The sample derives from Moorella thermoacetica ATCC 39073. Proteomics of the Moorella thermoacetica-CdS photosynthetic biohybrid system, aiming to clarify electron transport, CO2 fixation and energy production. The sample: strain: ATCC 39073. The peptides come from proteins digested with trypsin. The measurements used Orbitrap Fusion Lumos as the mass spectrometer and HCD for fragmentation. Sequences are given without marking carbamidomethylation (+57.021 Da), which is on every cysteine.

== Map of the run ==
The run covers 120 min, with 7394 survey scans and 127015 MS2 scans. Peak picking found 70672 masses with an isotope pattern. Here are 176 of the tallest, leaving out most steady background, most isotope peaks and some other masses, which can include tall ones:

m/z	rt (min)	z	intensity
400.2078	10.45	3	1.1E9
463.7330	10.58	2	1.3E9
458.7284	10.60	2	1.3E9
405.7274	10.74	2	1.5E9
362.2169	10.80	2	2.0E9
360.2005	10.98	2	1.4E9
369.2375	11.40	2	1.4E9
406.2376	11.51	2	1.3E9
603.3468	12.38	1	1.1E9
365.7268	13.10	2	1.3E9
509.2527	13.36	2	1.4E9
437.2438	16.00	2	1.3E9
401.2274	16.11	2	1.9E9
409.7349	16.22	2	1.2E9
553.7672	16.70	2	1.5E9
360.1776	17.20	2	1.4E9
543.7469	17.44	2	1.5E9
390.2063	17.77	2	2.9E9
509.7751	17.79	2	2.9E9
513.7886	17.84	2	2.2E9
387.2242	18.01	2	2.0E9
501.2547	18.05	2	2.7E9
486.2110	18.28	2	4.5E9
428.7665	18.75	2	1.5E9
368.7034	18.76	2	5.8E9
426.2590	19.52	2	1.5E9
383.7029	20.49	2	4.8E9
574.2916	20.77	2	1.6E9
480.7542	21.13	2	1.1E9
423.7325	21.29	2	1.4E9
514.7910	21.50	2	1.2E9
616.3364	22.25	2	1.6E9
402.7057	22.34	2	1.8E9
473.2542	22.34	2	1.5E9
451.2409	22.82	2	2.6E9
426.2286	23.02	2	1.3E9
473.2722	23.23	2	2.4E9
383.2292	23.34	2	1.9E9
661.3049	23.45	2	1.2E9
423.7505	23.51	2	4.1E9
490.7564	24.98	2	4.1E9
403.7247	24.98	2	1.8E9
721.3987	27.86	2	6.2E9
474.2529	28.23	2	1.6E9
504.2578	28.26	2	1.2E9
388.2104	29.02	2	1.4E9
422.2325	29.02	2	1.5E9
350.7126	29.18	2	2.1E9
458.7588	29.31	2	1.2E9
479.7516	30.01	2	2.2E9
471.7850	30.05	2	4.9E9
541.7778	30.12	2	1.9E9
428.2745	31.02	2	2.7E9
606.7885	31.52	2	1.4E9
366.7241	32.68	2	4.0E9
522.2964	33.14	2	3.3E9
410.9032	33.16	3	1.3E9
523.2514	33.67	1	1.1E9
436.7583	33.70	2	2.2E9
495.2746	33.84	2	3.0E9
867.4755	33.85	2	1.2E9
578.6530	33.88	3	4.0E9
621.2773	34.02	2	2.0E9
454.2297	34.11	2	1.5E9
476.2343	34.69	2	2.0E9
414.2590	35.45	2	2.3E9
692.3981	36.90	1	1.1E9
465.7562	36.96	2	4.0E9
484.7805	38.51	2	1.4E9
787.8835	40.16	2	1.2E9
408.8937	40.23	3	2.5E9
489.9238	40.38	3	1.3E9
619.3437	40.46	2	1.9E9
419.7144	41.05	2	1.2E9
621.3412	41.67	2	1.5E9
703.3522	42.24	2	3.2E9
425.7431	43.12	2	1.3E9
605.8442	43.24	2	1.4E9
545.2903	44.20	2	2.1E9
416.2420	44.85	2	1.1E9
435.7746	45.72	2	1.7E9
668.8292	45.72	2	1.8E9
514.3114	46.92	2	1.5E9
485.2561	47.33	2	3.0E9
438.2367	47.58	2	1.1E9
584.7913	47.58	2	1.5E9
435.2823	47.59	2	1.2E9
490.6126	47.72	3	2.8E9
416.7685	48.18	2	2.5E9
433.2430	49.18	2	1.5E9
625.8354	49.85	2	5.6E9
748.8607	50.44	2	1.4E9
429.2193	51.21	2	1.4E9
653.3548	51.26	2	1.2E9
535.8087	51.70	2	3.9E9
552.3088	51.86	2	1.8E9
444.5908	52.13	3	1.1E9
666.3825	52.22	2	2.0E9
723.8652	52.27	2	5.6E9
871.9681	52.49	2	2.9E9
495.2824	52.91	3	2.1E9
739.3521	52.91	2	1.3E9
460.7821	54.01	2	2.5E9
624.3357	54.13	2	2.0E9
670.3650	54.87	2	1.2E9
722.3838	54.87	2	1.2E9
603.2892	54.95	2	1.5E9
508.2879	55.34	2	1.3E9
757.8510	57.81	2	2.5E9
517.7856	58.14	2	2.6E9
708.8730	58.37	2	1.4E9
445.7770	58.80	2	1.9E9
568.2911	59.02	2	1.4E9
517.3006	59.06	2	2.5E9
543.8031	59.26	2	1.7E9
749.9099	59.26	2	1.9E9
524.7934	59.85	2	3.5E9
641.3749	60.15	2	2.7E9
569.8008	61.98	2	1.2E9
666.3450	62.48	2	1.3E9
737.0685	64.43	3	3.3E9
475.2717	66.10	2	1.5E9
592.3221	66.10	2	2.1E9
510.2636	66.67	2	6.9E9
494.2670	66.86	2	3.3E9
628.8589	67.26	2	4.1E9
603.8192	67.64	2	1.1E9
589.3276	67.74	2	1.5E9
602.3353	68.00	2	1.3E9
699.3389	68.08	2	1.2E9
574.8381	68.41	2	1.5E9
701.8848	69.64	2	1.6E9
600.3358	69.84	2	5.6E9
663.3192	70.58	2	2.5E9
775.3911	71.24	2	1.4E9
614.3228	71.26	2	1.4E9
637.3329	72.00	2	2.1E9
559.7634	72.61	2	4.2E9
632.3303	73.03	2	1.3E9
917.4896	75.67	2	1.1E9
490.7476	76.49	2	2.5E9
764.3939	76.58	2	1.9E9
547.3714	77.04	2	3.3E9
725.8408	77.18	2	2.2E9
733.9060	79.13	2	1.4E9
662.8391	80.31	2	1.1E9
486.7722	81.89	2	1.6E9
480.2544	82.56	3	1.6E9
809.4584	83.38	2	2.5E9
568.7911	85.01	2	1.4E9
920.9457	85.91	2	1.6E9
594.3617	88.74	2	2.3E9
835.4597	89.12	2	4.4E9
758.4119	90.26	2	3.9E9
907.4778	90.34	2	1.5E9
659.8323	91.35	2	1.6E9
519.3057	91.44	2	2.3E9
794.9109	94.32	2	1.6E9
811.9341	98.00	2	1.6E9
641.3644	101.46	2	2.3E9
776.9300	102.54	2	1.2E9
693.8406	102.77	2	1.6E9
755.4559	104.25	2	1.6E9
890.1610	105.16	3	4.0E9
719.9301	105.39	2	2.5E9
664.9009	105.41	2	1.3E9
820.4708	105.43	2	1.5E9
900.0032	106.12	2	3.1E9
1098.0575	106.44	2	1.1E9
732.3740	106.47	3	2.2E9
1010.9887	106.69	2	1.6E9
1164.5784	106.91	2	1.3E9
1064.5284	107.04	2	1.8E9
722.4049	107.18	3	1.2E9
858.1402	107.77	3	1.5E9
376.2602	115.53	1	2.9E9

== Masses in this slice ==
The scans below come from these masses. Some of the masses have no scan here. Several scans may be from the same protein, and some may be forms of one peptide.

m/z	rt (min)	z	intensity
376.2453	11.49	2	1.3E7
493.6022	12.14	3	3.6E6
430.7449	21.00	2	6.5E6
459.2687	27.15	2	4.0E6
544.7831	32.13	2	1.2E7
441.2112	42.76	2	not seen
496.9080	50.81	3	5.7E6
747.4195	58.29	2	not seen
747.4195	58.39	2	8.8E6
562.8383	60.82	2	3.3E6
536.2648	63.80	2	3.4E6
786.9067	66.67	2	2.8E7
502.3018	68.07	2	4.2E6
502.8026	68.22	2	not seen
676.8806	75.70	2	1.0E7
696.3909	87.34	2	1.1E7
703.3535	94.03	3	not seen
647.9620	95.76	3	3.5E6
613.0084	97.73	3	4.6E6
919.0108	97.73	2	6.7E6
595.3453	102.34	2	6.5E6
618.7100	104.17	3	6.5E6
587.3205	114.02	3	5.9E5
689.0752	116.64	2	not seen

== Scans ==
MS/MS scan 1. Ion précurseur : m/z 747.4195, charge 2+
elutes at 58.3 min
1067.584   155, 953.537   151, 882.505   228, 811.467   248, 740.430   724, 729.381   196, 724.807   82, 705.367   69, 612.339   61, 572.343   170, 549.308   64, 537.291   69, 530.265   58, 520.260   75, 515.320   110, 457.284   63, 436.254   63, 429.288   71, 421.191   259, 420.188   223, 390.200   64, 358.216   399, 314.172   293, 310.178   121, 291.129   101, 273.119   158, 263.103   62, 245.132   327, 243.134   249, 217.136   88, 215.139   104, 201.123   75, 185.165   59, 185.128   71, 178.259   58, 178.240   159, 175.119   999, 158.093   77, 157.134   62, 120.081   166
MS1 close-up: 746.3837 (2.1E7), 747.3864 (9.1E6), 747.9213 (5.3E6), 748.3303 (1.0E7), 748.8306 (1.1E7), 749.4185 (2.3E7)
Fragment ions: 215.139 = a2+, 243.134 = b2+, 314.172 = b3+, 436.254 = int PAGPL, 515.320 = y5+, 572.343 = y6+, 612.339 = b6+, 740.430 = y8+, 811.467 = y9+, 882.505 = y10+, 953.537 = y11+, 1067.584 = y12+
Best match: LEALNAAAPAGPLTGK
ID confidence: firm
Runners-up: none close
Protein: DNA ligase (ligA, Q2RGY0)

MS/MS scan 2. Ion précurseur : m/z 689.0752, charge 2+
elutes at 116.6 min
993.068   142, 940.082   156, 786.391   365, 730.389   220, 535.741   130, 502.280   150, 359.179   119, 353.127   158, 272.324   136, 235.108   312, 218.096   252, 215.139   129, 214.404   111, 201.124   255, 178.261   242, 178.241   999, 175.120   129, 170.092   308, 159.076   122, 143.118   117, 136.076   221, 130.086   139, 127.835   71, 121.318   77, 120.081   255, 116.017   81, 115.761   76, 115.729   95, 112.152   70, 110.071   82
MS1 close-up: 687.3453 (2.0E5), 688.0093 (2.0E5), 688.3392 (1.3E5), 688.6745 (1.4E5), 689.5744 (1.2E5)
Fragment ions: -
Best match: no confident match

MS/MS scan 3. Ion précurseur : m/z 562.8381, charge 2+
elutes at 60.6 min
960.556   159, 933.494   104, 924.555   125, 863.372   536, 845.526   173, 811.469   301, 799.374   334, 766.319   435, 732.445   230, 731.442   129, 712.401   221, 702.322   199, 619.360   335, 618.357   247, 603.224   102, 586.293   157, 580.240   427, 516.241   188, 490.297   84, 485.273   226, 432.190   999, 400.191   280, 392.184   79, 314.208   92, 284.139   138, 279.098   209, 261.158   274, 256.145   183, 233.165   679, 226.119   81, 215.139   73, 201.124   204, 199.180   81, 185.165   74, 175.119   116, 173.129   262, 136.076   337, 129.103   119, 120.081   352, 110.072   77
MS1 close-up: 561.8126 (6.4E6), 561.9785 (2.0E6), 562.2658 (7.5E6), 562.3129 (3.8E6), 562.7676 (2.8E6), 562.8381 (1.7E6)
Fragment ions: 129.103 = y1-H2O+, 173.129 = a2+, 201.124 = b2+, 314.208 = b3+, 485.273 = y5+, 712.401 = y7+, 811.469 = y8+, 924.555 = y9+, 960.556 = b10-H2O+
Best match: SLIVNLPGSPK
ID confidence: good
Runners-up: none close
Protein: Molybdopterin adenylyltransferase (Moth_2132, Q2RGL5)
Likely interfering peptide: YDLIQTTIR, charge 2, m/z 561.81; its peaks: 175.119 = y1+, 279.098 = b2+, 392.184 = b3+, 490.297 = y4+, 618.357 = y5+, 731.442 = y6+

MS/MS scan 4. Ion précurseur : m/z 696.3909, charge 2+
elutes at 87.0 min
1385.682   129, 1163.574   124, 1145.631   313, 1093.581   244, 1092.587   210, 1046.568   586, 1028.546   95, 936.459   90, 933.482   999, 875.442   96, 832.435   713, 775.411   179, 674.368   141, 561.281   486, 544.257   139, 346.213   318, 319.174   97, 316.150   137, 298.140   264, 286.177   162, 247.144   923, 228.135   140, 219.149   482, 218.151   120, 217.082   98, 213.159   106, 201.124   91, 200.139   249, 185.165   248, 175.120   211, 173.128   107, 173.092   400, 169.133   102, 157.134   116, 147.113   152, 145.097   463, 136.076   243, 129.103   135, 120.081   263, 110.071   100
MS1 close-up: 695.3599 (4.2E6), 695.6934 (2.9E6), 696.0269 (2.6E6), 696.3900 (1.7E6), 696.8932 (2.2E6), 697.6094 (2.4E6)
Fragment ions: 120.081 = F immonium, 175.120 = y1+, 185.165 = int VL-CO, 213.159 = int VL, 219.149 = a2+, 247.144 = b2+, 346.213 = b3+, 544.257 = y5-NH3+, 561.281 = y5+, 674.368 = y6+, 775.411 = y7+, 832.435 = y8+, 933.482 = y9+, 1046.568 = y10+, 1145.631 = y11+
Best match: VFVLTGTLPGMTR
ID confidence: firm
Runners-up: none close
Protein: DNA ligase (ligA, Q2RGY0)

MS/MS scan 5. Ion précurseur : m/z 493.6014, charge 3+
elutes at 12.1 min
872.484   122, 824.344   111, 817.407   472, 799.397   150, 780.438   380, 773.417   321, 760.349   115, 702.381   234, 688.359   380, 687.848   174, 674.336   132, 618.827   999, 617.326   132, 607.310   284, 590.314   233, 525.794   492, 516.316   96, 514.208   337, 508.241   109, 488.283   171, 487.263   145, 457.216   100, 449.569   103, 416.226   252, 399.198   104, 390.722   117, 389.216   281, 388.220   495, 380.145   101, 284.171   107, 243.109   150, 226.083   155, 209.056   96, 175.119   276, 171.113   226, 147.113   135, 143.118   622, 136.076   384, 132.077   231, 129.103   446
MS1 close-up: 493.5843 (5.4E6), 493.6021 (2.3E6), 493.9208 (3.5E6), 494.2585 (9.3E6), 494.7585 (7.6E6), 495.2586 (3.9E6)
Fragment ions: 129.103 = y1-H2O+, 136.076 = Y immonium, 147.113 = y1+, 380.145 = int TDY, 388.220 = y4+, 389.216 = b7++, 508.241 = b4+, 516.316 = y5+, 607.310 = b5+, 702.381 = y7+, 773.417 = y8+, 817.407 = b8-NH3+, 872.484 = y9+
Best match: KTDYVVAGEKPGSK
ID confidence: firm
Runners-up: none close
Protein: DNA ligase (ligA, Q2RGY0)

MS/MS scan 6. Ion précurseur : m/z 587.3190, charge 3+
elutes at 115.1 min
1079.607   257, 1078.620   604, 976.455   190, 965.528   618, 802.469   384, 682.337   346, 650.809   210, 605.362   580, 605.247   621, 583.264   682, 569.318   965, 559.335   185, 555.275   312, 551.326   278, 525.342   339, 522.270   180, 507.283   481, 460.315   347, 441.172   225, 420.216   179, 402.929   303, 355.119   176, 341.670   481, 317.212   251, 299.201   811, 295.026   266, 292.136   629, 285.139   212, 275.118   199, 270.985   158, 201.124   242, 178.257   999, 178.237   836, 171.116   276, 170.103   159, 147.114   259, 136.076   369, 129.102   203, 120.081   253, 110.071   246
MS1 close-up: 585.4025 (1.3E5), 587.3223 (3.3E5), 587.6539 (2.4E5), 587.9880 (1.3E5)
Fragment ions: -
Best match: no reliable match

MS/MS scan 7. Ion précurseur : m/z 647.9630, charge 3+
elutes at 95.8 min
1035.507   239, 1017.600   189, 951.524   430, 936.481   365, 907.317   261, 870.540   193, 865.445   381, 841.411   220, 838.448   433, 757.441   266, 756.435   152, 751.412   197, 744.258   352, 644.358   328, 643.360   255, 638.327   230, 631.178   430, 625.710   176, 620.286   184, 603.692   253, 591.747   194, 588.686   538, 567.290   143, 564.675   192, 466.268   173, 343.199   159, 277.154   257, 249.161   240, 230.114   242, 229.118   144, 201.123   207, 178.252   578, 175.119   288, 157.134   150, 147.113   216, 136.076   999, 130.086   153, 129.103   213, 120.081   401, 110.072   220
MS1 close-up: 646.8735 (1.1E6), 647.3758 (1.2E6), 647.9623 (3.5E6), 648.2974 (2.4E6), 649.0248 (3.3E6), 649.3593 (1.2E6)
Fragment ions: -
Best match: no confident match

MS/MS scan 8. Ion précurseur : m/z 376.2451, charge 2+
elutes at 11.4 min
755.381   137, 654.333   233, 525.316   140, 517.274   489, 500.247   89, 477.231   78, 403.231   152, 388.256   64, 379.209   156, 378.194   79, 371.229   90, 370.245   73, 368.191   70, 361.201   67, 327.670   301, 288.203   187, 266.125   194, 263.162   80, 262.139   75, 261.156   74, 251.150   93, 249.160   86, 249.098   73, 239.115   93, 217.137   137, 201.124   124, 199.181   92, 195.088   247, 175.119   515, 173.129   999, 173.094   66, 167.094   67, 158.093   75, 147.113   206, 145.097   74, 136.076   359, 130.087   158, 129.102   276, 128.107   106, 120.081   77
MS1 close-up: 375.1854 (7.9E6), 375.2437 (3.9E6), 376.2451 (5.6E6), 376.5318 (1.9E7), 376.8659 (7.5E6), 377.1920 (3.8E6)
Fragment ions: 129.102 = y1-H2O+, 130.087 = y1-NH3+, 147.113 = y1+, 167.094 = a2+, 195.088 = b2+, 361.201 = b4-H2O+, 379.209 = b4+
Best match: HGLAILK
ID confidence: speculative
Runners-up: none close
Protein: Molybdopterin adenylyltransferase (Moth_2132, Q2RGL5), if the peptide is right

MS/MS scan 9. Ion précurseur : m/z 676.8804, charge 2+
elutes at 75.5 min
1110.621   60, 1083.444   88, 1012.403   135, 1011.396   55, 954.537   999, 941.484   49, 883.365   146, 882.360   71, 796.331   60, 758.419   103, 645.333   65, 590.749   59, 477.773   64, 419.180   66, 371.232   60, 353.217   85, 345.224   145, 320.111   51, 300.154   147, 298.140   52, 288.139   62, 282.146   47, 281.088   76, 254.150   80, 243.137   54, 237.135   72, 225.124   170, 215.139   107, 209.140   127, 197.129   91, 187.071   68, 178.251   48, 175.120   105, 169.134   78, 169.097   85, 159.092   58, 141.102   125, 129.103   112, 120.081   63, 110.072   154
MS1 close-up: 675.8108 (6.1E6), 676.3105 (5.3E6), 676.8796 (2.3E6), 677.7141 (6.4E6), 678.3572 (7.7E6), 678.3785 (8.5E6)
Fragment ions: 169.134 = int VP-CO, 175.120 = y1+, 187.071 = int AD, 197.129 = int VP, 215.139 = a2+, 225.124 = b2-H2O+, 243.137 = b2+, 254.150 = int GVP, 282.146 = b3-H2O+, 300.154 = b3+, 345.224 = y3+, 353.217 = int GVPV, 477.773 = y9++, 645.333 = y6+, 758.419 = y7+, 954.537 = y9+, 1110.621 = y11+
Best match: ELGVPVINADGLR
ID confidence: firm
Runners-up: none close
Protein: DNA ligase (ligA, Q2RGY0)

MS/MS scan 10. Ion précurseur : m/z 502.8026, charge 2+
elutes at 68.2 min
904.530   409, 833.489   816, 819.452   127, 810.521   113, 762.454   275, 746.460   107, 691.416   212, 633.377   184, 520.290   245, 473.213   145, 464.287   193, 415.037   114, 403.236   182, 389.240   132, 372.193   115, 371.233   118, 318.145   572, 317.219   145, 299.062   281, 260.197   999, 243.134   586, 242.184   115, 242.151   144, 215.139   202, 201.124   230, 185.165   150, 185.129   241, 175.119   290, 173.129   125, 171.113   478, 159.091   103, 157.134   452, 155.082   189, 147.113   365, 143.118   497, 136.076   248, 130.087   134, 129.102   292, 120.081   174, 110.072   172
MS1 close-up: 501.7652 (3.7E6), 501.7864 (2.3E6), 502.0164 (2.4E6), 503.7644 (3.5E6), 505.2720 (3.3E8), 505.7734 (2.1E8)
Fragment ions: 120.081 = F immonium, 129.102 = y1-H2O+, 130.087 = y1-NH3+, 143.118 = a2+, 147.113 = y1+, 171.113 = b2+, 242.151 = b3+, 260.197 = y2+, 317.219 = y3+, 464.287 = y4+, 691.416 = y6+, 762.454 = y7+, 833.489 = y8+, 904.530 = y9+
Best match: VAAANLFGLK picked at isotope +1
ID confidence: tentative
Runners-up: VAAANIFGLK picked at isotope +1, tentative
Mass alone cannot separate the I and L versions.
Protein: FAD-dependent pyridine nucleotide-disulfide oxidoreductase (Moth_1454, Q2RIH5)

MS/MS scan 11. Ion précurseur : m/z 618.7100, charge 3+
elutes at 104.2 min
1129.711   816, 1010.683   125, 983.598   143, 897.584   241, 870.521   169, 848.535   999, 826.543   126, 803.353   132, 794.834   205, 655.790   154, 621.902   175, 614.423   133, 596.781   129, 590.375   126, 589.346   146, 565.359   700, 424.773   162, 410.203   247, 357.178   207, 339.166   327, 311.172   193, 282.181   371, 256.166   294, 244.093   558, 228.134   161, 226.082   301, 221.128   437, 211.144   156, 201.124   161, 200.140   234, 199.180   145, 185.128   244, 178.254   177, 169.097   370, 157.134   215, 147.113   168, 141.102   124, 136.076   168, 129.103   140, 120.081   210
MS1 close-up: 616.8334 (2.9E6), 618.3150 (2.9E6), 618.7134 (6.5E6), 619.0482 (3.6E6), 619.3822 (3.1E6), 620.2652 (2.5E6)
Fragment ions: 129.103 = y1-H2O+, 141.102 = int PA-CO, 147.113 = y1+, 157.134 = int LA-CO, 169.097 = int PA, 185.128 = int LA, 200.140 = int NL-CO, 211.144 = int LP, 226.082 = b2-H2O+, 228.134 = int NL, 244.093 = b2+, 256.166 = int LAA, 282.181 = int LPA, 339.166 = b3-H2O+, 357.178 = b3+, 410.203 = b4-H2O+, 424.773 = y8++, 565.359 = y11++, 589.346 = int PHGLAI, 614.423 = y6+, 621.902 = y12++, 848.535 = y8+, 1129.711 = y11+
Best match: ENLAAILPALPHGLAILK
ID confidence: good
Runners-up: none close
Protein: Molybdopterin adenylyltransferase (Moth_2132, Q2RGL5)

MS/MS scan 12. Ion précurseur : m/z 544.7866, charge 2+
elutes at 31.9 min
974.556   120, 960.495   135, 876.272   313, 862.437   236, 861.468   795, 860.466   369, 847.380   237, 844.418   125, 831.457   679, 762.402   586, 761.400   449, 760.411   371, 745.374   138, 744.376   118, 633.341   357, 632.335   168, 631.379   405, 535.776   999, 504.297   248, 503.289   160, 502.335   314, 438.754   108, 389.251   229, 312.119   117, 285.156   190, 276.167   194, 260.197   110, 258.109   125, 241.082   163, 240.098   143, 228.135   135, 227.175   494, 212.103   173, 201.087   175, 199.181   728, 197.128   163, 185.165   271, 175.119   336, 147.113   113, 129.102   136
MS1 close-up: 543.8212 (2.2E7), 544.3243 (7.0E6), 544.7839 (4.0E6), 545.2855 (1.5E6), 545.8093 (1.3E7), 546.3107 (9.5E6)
Fragment ions: 175.119 = y1+, 240.098 = b2-H2O+, 241.082 = b2-NH3+, 258.109 = b2+, 276.167 = y2+, 312.119 = b3-NH3+, 389.251 = y3+, 502.335 = y4+, 535.776 = precursor-H2O++, 631.379 = y5+, 831.457 = y7+, 960.495 = y8+
Best match: QEAEELITR
ID confidence: good
Runners-up: none close
Protein: DNA ligase (ligA, Q2RGY0)

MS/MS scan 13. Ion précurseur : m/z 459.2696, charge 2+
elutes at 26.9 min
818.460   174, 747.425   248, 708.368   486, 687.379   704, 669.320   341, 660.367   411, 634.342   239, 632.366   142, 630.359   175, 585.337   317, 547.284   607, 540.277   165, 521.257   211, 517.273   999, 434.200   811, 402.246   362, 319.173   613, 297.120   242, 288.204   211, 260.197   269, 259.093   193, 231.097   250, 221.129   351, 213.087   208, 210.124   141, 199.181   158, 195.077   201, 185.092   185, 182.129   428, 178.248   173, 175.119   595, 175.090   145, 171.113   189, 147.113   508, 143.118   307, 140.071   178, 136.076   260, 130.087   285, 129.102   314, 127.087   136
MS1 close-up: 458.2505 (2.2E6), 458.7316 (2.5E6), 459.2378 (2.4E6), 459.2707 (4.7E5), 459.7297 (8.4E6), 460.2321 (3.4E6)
Fragment ions: 129.102 = y1-H2O+, 130.087 = y1-NH3+, 143.118 = a2+, 147.113 = y1+, 171.113 = b2+, 521.257 = y5+, 634.342 = y6+, 747.425 = y7+, 818.460 = y8+
Best match: VAILTASDK
ID confidence: firm
Runners-up: none close
Protein: Molybdopterin adenylyltransferase (Moth_2132, Q2RGL5)
Likely interfering peptide: ETGLDNIR, charge 2, m/z 459.24; its peaks: 175.119 = y1+, 231.097 = b2+, 288.204 = y2+, 402.246 = y3+, 517.273 = y4+, 630.359 = y5+, 687.379 = y6+

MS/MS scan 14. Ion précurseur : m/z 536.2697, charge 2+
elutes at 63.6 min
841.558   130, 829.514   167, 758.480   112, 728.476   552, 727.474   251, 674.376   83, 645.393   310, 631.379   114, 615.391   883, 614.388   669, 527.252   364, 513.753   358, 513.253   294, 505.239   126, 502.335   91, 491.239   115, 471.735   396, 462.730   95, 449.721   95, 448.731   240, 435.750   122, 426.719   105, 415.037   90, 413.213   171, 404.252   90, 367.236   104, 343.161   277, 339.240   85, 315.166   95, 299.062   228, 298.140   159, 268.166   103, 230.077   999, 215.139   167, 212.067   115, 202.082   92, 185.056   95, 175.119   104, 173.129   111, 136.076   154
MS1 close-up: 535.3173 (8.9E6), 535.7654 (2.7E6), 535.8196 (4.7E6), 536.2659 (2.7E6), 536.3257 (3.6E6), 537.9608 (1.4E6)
Against scan 12, the neutral mass is about 17.03 Da lighter. Recurring here: scan 12's y1+, y4+ and y5+.
Fragment ions: 175.119 = y1+, 502.335 = y4+, 631.379 = y5+
Best match: [-17.0265]-QEAEELITR
ID confidence: good
Runners-up: none close
Protein: DNA ligase (ligA, Q2RGY0)
Likely interfering peptide: DNILPLGVTK, charge 2, m/z 535.32; its peaks: 230.077 = b2+, 343.161 = b3+, 404.252 = y4+, 614.388 = y6+, 727.474 = y7+

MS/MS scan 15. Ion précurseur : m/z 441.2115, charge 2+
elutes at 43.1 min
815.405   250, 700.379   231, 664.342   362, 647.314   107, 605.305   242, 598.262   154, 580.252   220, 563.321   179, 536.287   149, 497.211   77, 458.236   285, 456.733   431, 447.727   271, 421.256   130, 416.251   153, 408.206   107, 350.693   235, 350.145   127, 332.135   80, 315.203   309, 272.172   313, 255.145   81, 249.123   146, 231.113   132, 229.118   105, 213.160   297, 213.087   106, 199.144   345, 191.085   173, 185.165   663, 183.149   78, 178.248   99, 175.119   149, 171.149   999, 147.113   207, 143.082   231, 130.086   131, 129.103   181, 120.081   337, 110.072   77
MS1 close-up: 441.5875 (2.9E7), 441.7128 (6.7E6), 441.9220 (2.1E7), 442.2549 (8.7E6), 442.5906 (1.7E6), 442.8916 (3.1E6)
Fragment ions: 120.081 = F immonium, 175.119 = y1+, 249.123 = a2+, 255.145 = y2-NH3+, 272.172 = y2+, 458.236 = y4+, 605.305 = y5+
Best match: EFFGEPR
ID confidence: good
Runners-up: none close
Protein: DNA ligase (ligA, Q2RGY0)
Likely interfering peptide: VVLVPDHFTPAK, charge 3, m/z 441.59; its peaks: 147.113 = y1+, 199.144 = b2+, 315.203 = y3+, 416.251 = y4+, 563.321 = y5+, 700.379 = y6+, 815.405 = y7+

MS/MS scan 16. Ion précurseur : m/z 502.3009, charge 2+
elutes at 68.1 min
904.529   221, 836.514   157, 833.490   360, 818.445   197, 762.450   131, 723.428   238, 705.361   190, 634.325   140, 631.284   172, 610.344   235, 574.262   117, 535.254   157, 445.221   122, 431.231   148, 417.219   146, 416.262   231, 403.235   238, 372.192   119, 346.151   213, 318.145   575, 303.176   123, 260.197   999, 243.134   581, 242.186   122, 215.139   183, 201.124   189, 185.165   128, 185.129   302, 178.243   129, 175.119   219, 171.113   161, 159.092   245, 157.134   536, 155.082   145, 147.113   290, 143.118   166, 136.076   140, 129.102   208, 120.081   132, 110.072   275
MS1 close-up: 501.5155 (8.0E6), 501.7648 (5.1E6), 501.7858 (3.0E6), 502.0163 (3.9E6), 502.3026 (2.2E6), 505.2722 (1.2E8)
Fragment ions: 120.081 = F immonium, 129.102 = y1-H2O+, 143.118 = a2+, 147.113 = y1+, 171.113 = b2+, 242.186 = y2-H2O+, 260.197 = y2+, 762.450 = y7+, 833.490 = y8+, 904.529 = y9+
Best match: VAAANLFGLK
ID confidence: tentative
Runners-up: VAAANIFGLK, tentative
Mass alone cannot separate the I and L versions.
Protein: FAD-dependent pyridine nucleotide-disulfide oxidoreductase (Moth_1454, Q2RIH5)

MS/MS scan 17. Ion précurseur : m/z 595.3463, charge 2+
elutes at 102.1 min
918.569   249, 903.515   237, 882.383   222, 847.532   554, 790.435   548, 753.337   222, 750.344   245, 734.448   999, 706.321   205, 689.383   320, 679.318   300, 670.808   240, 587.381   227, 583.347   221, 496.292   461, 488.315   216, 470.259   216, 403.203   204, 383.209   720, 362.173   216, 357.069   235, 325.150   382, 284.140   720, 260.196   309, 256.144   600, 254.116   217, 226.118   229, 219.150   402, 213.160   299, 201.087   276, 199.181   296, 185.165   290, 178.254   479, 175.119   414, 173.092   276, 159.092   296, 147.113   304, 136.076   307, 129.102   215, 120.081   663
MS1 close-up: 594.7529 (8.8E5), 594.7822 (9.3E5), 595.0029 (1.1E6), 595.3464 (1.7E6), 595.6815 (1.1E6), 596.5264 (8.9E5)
Fragment ions: 120.081 = F immonium, 129.102 = y1-H2O+, 147.113 = y1+, 173.092 = a2+, 201.087 = b2+, 254.116 = b3-H2O+, 260.196 = y2+, 325.150 = b4-H2O+, 362.173 = int FVD, 488.315 = y4+, 587.381 = y5+, 734.448 = y6+, 847.532 = y7+, 918.569 = y8+
Best match: EAAAIFVDLLK
ID confidence: firm
Runners-up: none close
Protein: FeoA (Moth_1435, Q2RIJ3)

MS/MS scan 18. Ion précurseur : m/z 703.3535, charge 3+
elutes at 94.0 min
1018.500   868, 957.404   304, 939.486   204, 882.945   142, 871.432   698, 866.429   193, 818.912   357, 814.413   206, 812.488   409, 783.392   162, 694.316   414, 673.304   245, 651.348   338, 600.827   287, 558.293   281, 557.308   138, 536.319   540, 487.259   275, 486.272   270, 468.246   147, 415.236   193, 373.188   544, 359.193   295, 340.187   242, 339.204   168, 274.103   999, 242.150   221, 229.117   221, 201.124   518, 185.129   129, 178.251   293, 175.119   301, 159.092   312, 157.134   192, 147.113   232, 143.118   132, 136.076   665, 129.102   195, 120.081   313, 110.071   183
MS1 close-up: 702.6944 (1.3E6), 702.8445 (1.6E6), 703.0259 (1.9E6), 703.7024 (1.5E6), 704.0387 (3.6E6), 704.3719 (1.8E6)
Fragment ions: -
Best match: none found

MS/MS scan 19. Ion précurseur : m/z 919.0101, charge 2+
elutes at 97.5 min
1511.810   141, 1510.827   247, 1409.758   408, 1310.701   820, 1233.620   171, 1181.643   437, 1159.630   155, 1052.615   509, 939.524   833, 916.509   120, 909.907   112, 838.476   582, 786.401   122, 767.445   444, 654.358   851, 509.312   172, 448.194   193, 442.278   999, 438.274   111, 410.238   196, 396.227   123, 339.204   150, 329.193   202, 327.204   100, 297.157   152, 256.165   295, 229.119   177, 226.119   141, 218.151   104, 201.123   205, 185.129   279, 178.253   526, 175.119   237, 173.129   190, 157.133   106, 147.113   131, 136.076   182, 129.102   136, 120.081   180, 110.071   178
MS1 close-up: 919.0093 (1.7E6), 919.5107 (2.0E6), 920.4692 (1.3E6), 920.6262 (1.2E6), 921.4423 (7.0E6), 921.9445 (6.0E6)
Fragment ions: 157.133 = a2+, 173.129 = int TV-CO, 175.119 = y1+, 185.129 = b2+, 201.123 = int TV, 229.119 = int VE, 256.165 = b3+, 327.204 = b4+, 329.193 = y3+, 410.238 = b5-H2O+, 442.278 = y4+, 509.312 = b6-H2O+, 654.358 = y6+, 767.445 = y7+, 838.476 = y8+, 939.524 = y9+, 1052.615 = y10+, 1181.643 = y11+, 1310.701 = y12+, 1409.758 = y13+, 1510.827 = y14+
Best match: LAAATVEELTALPDIGPR
ID confidence: firm
Runners-up: none close
Protein: DNA ligase (ligA, Q2RGY0)

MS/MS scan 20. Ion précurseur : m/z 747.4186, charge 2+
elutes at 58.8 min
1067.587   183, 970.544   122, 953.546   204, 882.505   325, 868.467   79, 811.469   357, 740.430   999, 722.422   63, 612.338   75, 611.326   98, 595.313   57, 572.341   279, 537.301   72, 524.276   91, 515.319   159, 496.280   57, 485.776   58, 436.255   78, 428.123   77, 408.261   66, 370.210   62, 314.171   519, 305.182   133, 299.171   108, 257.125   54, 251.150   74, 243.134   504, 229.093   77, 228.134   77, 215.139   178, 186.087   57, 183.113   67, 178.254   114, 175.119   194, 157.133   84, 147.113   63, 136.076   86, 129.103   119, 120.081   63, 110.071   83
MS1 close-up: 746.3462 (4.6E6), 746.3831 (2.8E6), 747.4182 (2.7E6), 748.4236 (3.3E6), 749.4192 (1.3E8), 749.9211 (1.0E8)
The same precursor as scan 1. Shared peaks include scan 1's b6+, y5+, y6+, y8+, y9+, y10+, y11+ and y12+.
Fragment ions: 129.103 = y1-H2O+, 147.113 = y1+, 186.087 = int NA, 215.139 = a2+, 228.134 = int LN, 243.134 = b2+, 257.125 = int NAA, 299.171 = int ALN, 305.182 = y3+, 314.171 = b3+, 370.210 = int ALNA, 436.255 = int PAGPL, 515.319 = y5+, 524.276 = b5-NH3+, 537.301 = int PAGPLT, 572.341 = y6+, 595.313 = b6-NH3+, 612.338 = b6+, 722.422 = y8-H2O+, 740.430 = y8+, 811.469 = y9+, 882.505 = y10+, 953.546 = y11+, 1067.587 = y12+
Best match: LEALNAAAPAGPLTGK
ID confidence: firm
Runners-up: none close
Protein: DNA ligase (ligA, Q2RGY0)

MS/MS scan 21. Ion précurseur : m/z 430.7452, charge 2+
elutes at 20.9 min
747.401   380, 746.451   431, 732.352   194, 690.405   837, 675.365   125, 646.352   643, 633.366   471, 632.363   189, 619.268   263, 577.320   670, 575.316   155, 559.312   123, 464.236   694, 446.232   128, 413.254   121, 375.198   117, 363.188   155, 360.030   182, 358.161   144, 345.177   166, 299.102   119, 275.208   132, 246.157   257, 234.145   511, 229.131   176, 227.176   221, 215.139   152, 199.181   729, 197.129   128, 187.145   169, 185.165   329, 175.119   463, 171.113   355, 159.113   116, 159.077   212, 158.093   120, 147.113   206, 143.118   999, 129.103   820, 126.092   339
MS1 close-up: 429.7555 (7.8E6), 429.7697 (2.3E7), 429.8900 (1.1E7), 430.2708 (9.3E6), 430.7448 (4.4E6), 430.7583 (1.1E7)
Fragment ions: 158.093 = y1-NH3+, 175.119 = y1+, 187.145 = a2+, 197.129 = b2-H2O+, 215.139 = b2+, 575.316 = y5+, 646.352 = y6+, 747.401 = y7+
Best match: ITATGELR
ID confidence: firm
Runners-up: none close
Protein: FeoA (Moth_1435, Q2RIJ3)
Likely interfering peptide: AVILTESK, charge 2, m/z 430.76; its peaks: 147.113 = y1+, 171.113 = b2+, 234.145 = y2+, 363.188 = y3+, 464.236 = y4+, 577.320 = y5+, 690.405 = y6+

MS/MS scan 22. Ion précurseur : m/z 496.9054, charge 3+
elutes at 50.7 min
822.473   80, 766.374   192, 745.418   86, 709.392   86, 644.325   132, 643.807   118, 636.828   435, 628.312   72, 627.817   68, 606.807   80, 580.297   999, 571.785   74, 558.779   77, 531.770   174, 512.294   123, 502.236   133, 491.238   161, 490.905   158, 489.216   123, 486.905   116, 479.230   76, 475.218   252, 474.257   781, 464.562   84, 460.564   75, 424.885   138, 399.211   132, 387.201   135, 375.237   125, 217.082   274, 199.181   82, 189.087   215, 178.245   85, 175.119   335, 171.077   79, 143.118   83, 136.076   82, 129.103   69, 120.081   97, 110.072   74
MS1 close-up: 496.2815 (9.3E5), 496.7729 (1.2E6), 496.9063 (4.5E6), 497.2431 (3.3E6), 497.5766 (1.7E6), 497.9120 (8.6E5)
Fragment ions: -
Best match: unidentified

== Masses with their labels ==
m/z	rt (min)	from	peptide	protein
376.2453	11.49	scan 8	HGLAILK (only a guess)	Molybdopterin adenylyltransferase (Q2RGL5), if the peptide is right
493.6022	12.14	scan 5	KTDYVVAGEKPGSK	ligA
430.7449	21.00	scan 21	ITATGELR	FeoA (Q2RIJ3)
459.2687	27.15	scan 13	VAILTASDK	Molybdopterin adenylyltransferase (Q2RGL5)
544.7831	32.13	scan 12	QEAEELITR	ligA
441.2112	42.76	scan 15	EFFGEPR	ligA
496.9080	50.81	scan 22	unknown	-
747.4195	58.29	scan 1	LEALNAAAPAGPLTGK	ligA
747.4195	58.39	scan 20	LEALNAAAPAGPLTGK	ligA
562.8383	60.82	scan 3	SLIVNLPGSPK	Molybdopterin adenylyltransferase (Q2RGL5)
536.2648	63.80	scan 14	[-17.0265]-QEAEELITR	ligA
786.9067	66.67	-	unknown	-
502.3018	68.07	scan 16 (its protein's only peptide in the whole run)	VAAANLFGLK (I or L uncertain)	FAD-dependent pyridine nucleotide-disulfide oxidoreductase (Q2RIH5) (rests on one peptide)
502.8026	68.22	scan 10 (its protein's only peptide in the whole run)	VAAANLFGLK picked at isotope +1 (I or L uncertain)	FAD-dependent pyridine nucleotide-disulfide oxidoreductase (Q2RIH5) (rests on one peptide)
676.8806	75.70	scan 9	ELGVPVINADGLR	ligA
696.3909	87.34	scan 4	VFVLTGTLPGMTR	ligA
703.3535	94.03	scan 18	unknown	-
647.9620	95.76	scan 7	unknown	-
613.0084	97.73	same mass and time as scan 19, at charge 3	LAAATVEELTALPDIGPR	ligA
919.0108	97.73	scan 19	LAAATVEELTALPDIGPR	ligA
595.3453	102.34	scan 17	EAAAIFVDLLK	FeoA (Q2RIJ3)
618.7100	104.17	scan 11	ENLAAILPALPHGLAILK	Molybdopterin adenylyltransferase (Q2RGL5)
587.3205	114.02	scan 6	unknown	-
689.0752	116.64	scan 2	unknown	-

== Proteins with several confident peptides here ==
- Scans 1, 4, 5, 9, 12, 14, 15, 19 and 20: 7 peptides of DNA ligase (ligA, Q2RGY0). These scans cover residues 536-553, 560-566, 581-618, 630-643 and 649-661 of its 666 residues.
- Scans 3, 11 and 13: 3 peptides of Molybdopterin adenylyltransferase (Moth_2132, Q2RGL5). These scans cover residues 4-12, 122-132 and 136-153 of its 162 residues. Scan 8 may belong here too.
- Scans 17 and 21: 2 peptides of FeoA (Moth_1435, Q2RIJ3). These scans cover residues 26-33 and 74-84 of its 84 residues.